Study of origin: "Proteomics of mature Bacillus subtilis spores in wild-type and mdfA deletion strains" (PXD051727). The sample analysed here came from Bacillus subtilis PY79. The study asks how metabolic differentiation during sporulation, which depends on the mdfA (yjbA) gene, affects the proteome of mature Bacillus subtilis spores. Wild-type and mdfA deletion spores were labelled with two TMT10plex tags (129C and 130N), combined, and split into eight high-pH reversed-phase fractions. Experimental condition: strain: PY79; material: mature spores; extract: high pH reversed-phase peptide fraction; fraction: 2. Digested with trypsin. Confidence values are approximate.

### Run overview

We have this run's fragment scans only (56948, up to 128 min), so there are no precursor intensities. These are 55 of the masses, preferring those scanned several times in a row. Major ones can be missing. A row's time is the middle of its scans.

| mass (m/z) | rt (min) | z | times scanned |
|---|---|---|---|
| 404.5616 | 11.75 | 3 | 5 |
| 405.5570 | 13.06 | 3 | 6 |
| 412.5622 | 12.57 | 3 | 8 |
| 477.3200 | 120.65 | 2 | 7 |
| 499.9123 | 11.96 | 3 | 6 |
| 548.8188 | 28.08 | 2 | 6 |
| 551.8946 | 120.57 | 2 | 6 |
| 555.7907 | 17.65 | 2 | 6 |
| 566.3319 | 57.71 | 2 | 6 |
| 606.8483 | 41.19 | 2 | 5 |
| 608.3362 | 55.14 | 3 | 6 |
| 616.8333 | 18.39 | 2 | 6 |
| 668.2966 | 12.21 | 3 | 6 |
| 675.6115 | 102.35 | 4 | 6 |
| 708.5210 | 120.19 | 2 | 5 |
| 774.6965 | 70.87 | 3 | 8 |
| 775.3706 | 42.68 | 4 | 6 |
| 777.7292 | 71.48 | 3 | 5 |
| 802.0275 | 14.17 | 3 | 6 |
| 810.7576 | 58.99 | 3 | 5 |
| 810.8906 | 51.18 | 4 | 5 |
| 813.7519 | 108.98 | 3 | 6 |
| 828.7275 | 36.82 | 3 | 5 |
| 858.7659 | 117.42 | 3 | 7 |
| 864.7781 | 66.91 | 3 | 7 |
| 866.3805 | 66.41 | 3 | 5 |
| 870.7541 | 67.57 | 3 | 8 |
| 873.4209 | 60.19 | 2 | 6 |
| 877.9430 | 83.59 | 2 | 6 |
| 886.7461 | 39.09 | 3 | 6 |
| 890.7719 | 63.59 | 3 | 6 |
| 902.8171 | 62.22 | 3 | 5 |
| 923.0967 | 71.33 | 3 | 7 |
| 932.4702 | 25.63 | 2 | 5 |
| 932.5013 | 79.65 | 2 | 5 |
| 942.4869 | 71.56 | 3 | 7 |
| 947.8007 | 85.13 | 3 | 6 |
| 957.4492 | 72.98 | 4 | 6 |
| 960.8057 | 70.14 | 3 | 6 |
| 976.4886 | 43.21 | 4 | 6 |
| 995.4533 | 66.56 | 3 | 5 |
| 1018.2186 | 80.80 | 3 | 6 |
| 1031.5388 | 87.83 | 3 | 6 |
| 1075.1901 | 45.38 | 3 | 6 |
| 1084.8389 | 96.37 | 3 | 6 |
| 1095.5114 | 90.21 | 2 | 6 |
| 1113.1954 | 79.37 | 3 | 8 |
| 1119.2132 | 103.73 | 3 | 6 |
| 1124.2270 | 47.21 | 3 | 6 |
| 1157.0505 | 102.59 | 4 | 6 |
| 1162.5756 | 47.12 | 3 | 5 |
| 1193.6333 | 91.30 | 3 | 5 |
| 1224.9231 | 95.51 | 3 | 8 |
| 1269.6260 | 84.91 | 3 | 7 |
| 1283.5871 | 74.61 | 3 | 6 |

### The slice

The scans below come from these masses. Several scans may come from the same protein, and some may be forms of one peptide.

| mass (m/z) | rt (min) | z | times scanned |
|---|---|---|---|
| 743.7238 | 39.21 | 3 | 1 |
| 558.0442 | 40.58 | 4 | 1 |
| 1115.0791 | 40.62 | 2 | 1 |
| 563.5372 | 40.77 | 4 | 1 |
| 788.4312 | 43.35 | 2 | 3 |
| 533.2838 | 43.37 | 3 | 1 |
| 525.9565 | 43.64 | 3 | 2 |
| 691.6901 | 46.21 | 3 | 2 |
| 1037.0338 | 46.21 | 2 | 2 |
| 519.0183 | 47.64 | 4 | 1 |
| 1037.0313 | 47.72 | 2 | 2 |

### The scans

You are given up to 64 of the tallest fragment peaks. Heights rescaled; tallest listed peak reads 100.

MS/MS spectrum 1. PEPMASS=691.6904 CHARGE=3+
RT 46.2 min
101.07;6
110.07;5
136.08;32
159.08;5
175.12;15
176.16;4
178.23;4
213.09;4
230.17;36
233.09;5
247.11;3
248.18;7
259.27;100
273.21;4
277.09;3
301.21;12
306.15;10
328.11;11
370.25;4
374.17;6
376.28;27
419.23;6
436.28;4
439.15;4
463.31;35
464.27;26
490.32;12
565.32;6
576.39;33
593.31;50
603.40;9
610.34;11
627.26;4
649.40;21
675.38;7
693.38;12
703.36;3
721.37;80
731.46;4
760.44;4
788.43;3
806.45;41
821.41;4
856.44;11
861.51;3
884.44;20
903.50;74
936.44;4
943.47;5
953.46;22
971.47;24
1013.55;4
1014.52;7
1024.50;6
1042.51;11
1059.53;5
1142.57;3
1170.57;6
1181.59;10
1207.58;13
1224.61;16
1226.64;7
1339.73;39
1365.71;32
Peptide call: [TMT6plex]-AYEQYSAQPDDLSK[TMT6plex], probability 99%
From: NAD-dependent malic enzyme 3 (malS, O34389)
Annotated peaks: 101.07 Imm-Q | 136.08 Imm-Y | 159.08 int(SA) | 213.09 int(PD) | 230.17 intact tag | 273.21 a1 | 301.21 b1 | 328.11 int(PDD) | 376.28 y1 | 436.28 a2 | 463.31 y2 | 464.27 b2 | 565.32 a3 | 576.39 y3 | 593.31 b3 | 693.38 a4 | 703.36 b4-H2O | 721.37 b4 | 788.43 y5-H2O | 806.45 y5 | 856.44 a5 | 884.44 b5 | 903.50 y6 | 943.47 a6 | 953.46 b6-H2O | 971.47 b6 | 1013.55 y7-H2O | 1024.50 b7-H2O | 1042.51 b7 | 1142.57 a8 | 1170.57 b8

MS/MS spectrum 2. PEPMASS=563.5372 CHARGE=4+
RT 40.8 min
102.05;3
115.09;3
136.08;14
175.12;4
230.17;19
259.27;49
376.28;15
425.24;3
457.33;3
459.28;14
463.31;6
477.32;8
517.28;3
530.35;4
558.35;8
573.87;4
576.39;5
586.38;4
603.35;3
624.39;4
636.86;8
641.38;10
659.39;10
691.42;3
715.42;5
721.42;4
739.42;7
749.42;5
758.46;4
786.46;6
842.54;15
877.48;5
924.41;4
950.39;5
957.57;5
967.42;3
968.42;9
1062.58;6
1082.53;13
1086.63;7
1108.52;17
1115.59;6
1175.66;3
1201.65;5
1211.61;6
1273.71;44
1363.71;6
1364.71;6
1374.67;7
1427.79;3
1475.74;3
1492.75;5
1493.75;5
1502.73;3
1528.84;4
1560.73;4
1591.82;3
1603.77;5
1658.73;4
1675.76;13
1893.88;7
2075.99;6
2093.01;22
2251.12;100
Compared with scan 1, this peptide measures about 178.07 Da heavier. The peaks in common include scan 1's y1, y2 and y3.
Peptide call: [TMT6plex]-RAYEQYSAQPDDLSK[TMT6plex] + a sodium ion in place of a proton (+21.982 Da) (site open), probability 90%
From: NAD-dependent malic enzyme 3 (malS, O34389)
Annotated peaks: 102.05 Imm-E | 136.08 Imm-Y | 230.17 intact tag | 376.28 y1 | 463.31 y2 | 576.39 y3 | 603.35 b3-NH3 | 691.42 y4 | 721.42 a4 | 749.42 b4 | 877.48 b5 | 1211.61 y9 | 1374.67 y10 | 1502.73 y11 | 1560.73 b11 | 1658.73 b12-NH3 | 1675.76 b12

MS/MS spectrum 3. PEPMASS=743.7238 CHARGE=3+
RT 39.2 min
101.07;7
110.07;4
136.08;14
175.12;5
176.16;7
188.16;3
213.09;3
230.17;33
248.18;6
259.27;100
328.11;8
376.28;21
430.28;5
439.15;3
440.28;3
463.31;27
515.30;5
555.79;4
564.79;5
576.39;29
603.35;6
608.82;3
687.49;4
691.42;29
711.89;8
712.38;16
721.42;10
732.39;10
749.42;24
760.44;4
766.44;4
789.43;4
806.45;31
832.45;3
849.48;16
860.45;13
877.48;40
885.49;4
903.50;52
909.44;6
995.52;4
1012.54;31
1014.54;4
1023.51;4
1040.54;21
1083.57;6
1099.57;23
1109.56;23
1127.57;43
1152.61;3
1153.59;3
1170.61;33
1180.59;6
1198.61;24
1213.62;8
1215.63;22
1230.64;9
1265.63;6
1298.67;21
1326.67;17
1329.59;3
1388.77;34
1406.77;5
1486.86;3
Relative to scan 2, the neutral mass is about 21.97 Da lighter. The peaks in common include that scan's b4, b5, y1, y2, y3 and y4.
Peptide call: [TMT6plex]-RAYEQYSAQPDDLSK[TMT6plex], probability 99%
From: NAD-dependent malic enzyme 3 (malS, O34389)
Annotated peaks: 101.07 Imm-Q | 136.08 Imm-Y | 213.09 int(PD) | 230.17 intact tag | 328.11 int(PDD) | 376.28 y1 | 440.28 b2-NH3 | 463.31 y2 | 576.39 y3 | 603.35 b3-NH3 | 691.42 y4 | 721.42 a4 | 732.39 b4-NH3 | 749.42 b4 | 806.45 y5 | 849.48 a5 | 860.45 b5-NH3 | 877.48 b5 | 885.49 y6-H2O | 903.50 y6 | 1012.54 a6 | 1014.54 y7-NH3 | 1023.51 b6-NH3 | 1040.54 b6 | 1099.57 a7 | 1109.56 b7-H2O | 1127.57 b7 | 1170.61 a8 | 1180.59 b8-H2O | 1198.61 b8 | 1298.67 a9 | 1326.67 b9

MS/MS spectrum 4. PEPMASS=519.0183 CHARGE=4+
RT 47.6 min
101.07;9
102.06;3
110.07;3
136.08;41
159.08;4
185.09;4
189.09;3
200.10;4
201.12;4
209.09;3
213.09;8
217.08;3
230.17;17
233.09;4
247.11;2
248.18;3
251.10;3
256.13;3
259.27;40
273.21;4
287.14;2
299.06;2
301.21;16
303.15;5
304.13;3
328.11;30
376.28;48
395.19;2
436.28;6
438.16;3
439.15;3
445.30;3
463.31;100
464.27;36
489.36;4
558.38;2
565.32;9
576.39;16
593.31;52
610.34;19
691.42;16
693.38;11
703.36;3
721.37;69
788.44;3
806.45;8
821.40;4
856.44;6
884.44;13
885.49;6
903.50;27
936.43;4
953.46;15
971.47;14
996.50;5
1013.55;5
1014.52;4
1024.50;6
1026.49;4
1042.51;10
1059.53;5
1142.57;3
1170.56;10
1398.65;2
Same neutral mass as scan 1, at another charge. The peaks in common include that scan's b6, b7, b8, y1, y2, y3, y5 and y6.
Peptide call: [TMT6plex]-AYEQYSAQPDDLSK[TMT6plex], probability 99%
From: NAD-dependent malic enzyme 3 (malS, O34389)
Annotated peaks: 101.07 Imm-Q | 102.06 Imm-E | 136.08 Imm-Y | 159.08 int(SA) | 185.09 int(PD-CO) | 200.10 int(AQ) | 201.12 int(LS) | 213.09 int(PD) | 230.17 intact tag | 233.09 int(YS-H2O) | 251.10 int(YS) | 273.21 a1 | 287.14 int(SAQ) | 301.21 b1 | 328.11 int(PDD) | 376.28 y1 | 436.28 a2 | 445.30 y2-H2O | 463.31 y2 | 464.27 b2 | 558.38 y3-H2O | 565.32 a3 | 576.39 y3 | 593.31 b3 | 691.42 y4 | 693.38 a4 | 703.36 b4-H2O | 721.37 b4 | 788.44 y5-H2O | 806.45 y5 | 856.44 a5 | 884.44 b5 | 885.49 y6-H2O | 903.50 y6 | 953.46 b6-H2O | 971.47 b6 | 1013.55 y7-H2O | 1014.52 a7 | 1024.50 b7-H2O | 1042.51 b7 | 1142.57 a8 | 1170.56 b8

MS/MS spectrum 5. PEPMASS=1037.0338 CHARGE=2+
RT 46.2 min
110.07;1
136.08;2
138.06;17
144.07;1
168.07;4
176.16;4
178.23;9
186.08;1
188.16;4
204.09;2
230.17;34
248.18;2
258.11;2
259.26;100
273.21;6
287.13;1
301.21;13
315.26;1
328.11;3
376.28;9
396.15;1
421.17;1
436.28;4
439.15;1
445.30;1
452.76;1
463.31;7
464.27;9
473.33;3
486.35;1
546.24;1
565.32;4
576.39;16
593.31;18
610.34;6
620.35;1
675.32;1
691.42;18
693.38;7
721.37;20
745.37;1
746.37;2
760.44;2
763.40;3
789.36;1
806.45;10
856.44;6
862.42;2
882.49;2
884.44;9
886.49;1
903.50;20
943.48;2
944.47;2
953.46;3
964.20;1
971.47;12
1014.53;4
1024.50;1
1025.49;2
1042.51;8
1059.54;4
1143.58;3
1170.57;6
The same neutral mass as scan 1, in a different charge state and at about the same time. Recurring here: that scan's b6, b7, b8, y1, y2, y3, y5 and y6.
Peptide call: [TMT6plex]-AYEQYSAQPDDLSK[TMT6plex], probability 99%
From: NAD-dependent malic enzyme 3 (malS, O34389)
Annotated peaks: 136.08 Imm-Y | 230.17 intact tag | 258.11 int(EQ) | 273.21 a1 | 287.13 int(SAQ) | 301.21 b1 | 328.11 int(PDD) | 376.28 y1 | 421.17 int(YEQ) | 436.28 a2 | 445.30 y2-H2O | 463.31 y2 | 464.27 b2 | 565.32 a3 | 576.39 y3 | 593.31 b3 | 691.42 y4 | 693.38 a4 | 721.37 b4 | 806.45 y5 | 856.44 a5 | 884.44 b5 | 903.50 y6 | 943.48 a6 | 953.46 b6-H2O | 971.47 b6 | 1014.53 y7-NH3 | 1024.50 b7-H2O | 1042.51 b7 | 1170.57 b8

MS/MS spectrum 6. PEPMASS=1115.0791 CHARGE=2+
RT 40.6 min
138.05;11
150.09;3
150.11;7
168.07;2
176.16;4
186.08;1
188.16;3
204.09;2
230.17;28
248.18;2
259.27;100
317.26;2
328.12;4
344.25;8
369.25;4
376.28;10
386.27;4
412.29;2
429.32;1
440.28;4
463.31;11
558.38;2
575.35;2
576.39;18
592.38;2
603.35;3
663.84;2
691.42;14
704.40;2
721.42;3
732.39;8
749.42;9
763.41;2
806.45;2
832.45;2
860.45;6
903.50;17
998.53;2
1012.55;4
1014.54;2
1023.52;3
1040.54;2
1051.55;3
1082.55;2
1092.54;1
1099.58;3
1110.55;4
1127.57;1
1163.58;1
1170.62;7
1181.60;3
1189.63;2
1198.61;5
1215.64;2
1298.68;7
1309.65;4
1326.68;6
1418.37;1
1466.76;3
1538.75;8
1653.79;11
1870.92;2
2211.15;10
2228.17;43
The same neutral mass as scan 3, in a different charge state. Recurring here: scan 3's b8, b9, y1, y2, y3, y4, y5 and y6.
Peptide call: [TMT6plex]-RAYEQYSAQPDDLSK[TMT6plex], probability 99%
From: NAD-dependent malic enzyme 3 (malS, O34389)
Annotated peaks: 230.17 intact tag | 328.12 int(PDD) | 376.28 y1 | 386.27 b1 | 429.32 a2 | 440.28 b2-NH3 | 463.31 y2 | 558.38 y3-H2O | 576.39 y3 | 592.38 a3 | 603.35 b3-NH3 | 663.84 b9²⁺ | 691.42 y4 | 721.42 a4 | 732.39 b4-NH3 | 749.42 b4 | 806.45 y5 | 860.45 b5-NH3 | 903.50 y6 | 1012.55 a6 | 1014.54 y7-NH3 | 1023.52 b6-NH3 | 1040.54 b6 | 1099.58 a7 | 1110.55 b7-NH3 | 1127.57 b7 | 1170.62 a8 | 1181.60 b8-NH3 | 1189.63 y9 | 1198.61 b8 | 1298.68 a9 | 1309.65 b9-NH3 | 1326.68 b9 | 1538.75 b11 | 1653.79 b12

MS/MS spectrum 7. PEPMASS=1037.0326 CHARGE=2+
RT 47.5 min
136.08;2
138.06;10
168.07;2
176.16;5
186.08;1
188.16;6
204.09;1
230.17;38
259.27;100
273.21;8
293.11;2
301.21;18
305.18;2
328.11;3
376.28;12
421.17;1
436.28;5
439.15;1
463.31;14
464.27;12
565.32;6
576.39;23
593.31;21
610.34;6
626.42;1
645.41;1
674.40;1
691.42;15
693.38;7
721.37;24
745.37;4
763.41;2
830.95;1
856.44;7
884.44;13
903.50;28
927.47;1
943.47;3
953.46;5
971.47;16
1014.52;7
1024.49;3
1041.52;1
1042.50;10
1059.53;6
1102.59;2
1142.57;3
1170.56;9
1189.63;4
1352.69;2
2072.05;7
The same neutral mass as scan 1, at another charge. The peaks in common include that scan's b5, b6, b7, b8, y1, y2, y3 and y6.
Peptide call: [TMT6plex]-AYEQYSAQPDDLSK[TMT6plex], probability 99%
From: NAD-dependent malic enzyme 3 (malS, O34389)
Annotated peaks: 136.08 Imm-Y | 230.17 intact tag | 273.21 a1 | 293.11 int(YE) | 301.21 b1 | 328.11 int(PDD) | 376.28 y1 | 421.17 int(YEQ) | 436.28 a2 | 463.31 y2 | 464.27 b2 | 565.32 a3 | 576.39 y3 | 593.31 b3 | 674.40 y4-NH3 | 691.42 y4 | 693.38 a4 | 721.37 b4 | 856.44 a5 | 884.44 b5 | 903.50 y6 | 943.47 a6 | 953.46 b6-H2O | 971.47 b6 | 1024.49 b7-H2O | 1042.50 b7 | 1102.59 y8 | 1142.57 a8 | 1170.56 b8 | 1189.63 y9 | 1352.69 y10

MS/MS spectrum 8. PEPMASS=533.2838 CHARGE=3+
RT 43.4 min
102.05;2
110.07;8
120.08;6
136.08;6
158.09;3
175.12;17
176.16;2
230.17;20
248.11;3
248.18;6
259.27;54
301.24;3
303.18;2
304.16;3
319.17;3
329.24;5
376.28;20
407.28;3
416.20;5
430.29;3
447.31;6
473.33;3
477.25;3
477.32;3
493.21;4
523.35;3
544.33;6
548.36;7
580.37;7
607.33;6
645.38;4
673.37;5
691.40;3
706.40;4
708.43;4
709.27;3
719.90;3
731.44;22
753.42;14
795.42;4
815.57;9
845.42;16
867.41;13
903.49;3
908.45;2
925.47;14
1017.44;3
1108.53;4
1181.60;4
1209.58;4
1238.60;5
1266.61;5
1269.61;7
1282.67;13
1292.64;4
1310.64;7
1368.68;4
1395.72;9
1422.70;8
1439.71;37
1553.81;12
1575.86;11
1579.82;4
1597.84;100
Peptide call: [TMT6plex]-VTNEGDIQTTLR plus a sodium ion in place of a proton (+21.982 Da), site not determined, probability 90%
From: NAD-dependent malic enzyme 3 (malS, O34389)
Annotated peaks: 102.05 Imm-E | 158.09 y1-NH3 | 175.12 y1 | 230.17 intact tag | 301.24 a1 | 329.24 b1 | 430.29 b2 | 544.33 b3 | 645.38 a4 | 673.37 b4 | 731.44 y6 | 867.41 b6 | 908.45 y8-NH3 | 925.47 y8 | 1269.61 y11 | 1292.64 b10-H2O | 1310.64 b10 | 1597.84 parent

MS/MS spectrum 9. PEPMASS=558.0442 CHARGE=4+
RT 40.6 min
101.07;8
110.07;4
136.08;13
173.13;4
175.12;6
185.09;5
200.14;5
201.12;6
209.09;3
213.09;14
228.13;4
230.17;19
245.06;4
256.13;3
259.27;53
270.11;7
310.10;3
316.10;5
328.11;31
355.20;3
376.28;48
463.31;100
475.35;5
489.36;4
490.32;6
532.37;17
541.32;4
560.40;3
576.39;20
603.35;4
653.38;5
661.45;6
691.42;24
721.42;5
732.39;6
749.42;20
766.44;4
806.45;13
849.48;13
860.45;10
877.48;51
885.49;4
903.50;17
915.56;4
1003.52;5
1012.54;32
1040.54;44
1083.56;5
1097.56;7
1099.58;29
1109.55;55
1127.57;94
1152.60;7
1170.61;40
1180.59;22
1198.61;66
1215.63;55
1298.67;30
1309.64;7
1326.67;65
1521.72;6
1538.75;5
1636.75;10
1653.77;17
The same neutral mass as scan 3, at another charge. Recurring here: that scan's b8, b9, y1, y2, y3, y4, y5 and y6.
Peptide call: [TMT6plex]-RAYEQYSAQPDDLSK[TMT6plex], probability 99%
From: NAD-dependent malic enzyme 3 (malS, O34389)
Annotated peaks: 101.07 Imm-Q | 136.08 Imm-Y | 173.13 int(LS-CO) | 185.09 int(PD-CO) | 201.12 int(LS) | 213.09 int(PD) | 230.17 intact tag | 328.11 int(PDD) | 376.28 y1 | 463.31 y2 | 576.39 y3 | 603.35 b3-NH3 | 691.42 y4 | 721.42 a4 | 732.39 b4-NH3 | 749.42 b4 | 806.45 y5 | 849.48 a5 | 860.45 b5-NH3 | 877.48 b5 | 885.49 y6-H2O | 903.50 y6 | 1012.54 a6 | 1040.54 b6 | 1099.58 a7 | 1109.55 b7-H2O | 1127.57 b7 | 1170.61 a8 | 1180.59 b8-H2O | 1198.61 b8 | 1298.67 a9 | 1309.64 b9-NH3 | 1326.67 b9 | 1521.72 b11-NH3 | 1538.75 b11 | 1636.75 b12-NH3 | 1653.77 b12

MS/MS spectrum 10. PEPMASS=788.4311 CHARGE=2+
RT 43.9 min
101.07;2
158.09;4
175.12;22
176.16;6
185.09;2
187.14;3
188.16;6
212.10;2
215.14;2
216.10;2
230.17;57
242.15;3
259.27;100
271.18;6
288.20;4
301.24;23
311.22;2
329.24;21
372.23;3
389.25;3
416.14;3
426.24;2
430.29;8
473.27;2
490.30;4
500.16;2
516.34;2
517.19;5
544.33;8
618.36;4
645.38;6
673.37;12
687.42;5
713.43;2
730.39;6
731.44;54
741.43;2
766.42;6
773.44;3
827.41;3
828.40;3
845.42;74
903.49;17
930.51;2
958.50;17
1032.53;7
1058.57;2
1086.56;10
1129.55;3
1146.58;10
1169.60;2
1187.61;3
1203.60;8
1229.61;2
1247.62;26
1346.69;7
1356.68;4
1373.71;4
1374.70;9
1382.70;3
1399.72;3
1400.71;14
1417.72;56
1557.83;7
Relative to scan 8, the neutral mass is about 21.98 Da lighter. Recurring here: that scan's b1, b2, b3, b4, y1 and y6. Moved by the same mass: scan 8's b6 to 845.42, y8 to 903.49, y11 to 1247.62.
Peptide call: [TMT6plex]-VTNEGDIQTTLR, probability 99%
From: NAD-dependent malic enzyme 3 (malS, O34389)
Annotated peaks: 101.07 Imm-Q | 158.09 y1-NH3 | 175.12 y1 | 187.14 int(TL-CO) | 215.14 int(TL) | 216.10 int(TN) | 230.17 intact tag | 242.15 int(IQ) | 271.18 y2-NH3 | 288.20 y2 | 301.24 a1 | 329.24 b1 | 372.23 y3-NH3 | 389.25 y3 | 416.14 int(NEGD) | 430.29 b2 | 473.27 y4-NH3 | 490.30 y4 | 516.34 a3 | 544.33 b3 | 618.36 y5 | 645.38 a4 | 673.37 b4 | 713.43 y6-H2O | 730.39 b5 | 731.44 y6 | 827.41 b6-H2O | 828.40 b6-NH3 | 845.42 b6 | 903.49 y8 | 930.51 a7 | 958.50 b7 | 1032.53 y9 | 1058.57 a8 | 1086.56 b8 | 1129.55 y10-NH3 | 1146.58 y10 | 1169.60 b9-H2O | 1187.61 b9 | 1229.61 y11-H2O | 1247.62 y11

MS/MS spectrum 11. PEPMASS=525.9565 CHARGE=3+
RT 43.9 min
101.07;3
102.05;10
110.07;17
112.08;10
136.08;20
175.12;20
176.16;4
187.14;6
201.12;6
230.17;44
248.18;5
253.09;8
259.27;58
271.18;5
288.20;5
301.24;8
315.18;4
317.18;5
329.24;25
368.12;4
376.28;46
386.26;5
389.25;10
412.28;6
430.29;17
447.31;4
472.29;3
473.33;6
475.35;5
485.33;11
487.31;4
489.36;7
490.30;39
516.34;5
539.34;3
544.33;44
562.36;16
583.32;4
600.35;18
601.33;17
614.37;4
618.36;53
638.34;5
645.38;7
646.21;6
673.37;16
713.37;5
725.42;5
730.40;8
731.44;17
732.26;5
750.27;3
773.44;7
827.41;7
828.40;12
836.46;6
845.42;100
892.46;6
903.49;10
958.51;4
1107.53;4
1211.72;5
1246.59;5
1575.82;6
The same neutral mass as scan 10, in a different charge state and at about the same time. The peaks in common include that scan's b7, y1, y2, y3, y4, y5, y6 and y8.
Peptide call: [TMT6plex]-VTNEGDIQTTLR, probability 99%
From: NAD-dependent malic enzyme 3 (malS, O34389)
Annotated peaks: 101.07 Imm-Q | 102.05 Imm-E | 175.12 y1 | 230.17 intact tag | 271.18 y2-NH3 | 288.20 y2 | 301.24 a1 | 329.24 b1 | 389.25 y3 | 412.28 b2-H2O | 430.29 b2 | 472.29 y4-H2O | 490.30 y4 | 516.34 a3 | 544.33 b3 | 600.35 y5-H2O | 601.33 y5-NH3 | 618.36 y5 | 645.38 a4 | 673.37 b4 | 713.37 b5-NH3 | 730.40 b5 | 731.44 y6 | 827.41 b6-H2O | 828.40 b6-NH3 | 845.42 b6 | 903.49 y8 | 958.51 b7

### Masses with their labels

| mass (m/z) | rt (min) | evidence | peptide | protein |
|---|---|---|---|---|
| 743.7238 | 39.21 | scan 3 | [TMT6plex]-RAYEQYSAQPDDLSK[TMT6plex] | malS |
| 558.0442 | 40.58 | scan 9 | [TMT6plex]-RAYEQYSAQPDDLSK[TMT6plex] | malS |
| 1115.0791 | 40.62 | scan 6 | [TMT6plex]-RAYEQYSAQPDDLSK[TMT6plex] | malS |
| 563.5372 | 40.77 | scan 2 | [TMT6plex]-RAYEQYSAQPDDLSK[TMT6plex] with a sodium ion in place of a proton (+21.982 Da) (unlocalised) | malS |
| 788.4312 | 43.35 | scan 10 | [TMT6plex]-VTNEGDIQTTLR | malS |
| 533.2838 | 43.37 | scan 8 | [TMT6plex]-VTNEGDIQTTLR plus a sodium ion in place of a proton (+21.982 Da), site not determined | malS |
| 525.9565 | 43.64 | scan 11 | [TMT6plex]-VTNEGDIQTTLR | malS |
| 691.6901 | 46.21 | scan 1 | [TMT6plex]-AYEQYSAQPDDLSK[TMT6plex] | malS |
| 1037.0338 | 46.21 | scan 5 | [TMT6plex]-AYEQYSAQPDDLSK[TMT6plex] | malS |
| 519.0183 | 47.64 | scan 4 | [TMT6plex]-AYEQYSAQPDDLSK[TMT6plex] | malS |
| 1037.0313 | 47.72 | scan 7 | [TMT6plex]-AYEQYSAQPDDLSK[TMT6plex] | malS |

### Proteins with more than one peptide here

- Scans 1, 2, 3, 4, 5, 6, 7, 8, 9, 10 and 11: 3 peptides of NAD-dependent malic enzyme 3 (malS, O34389). These scans cover residues 6-17 and 60-74 of its 566 residues.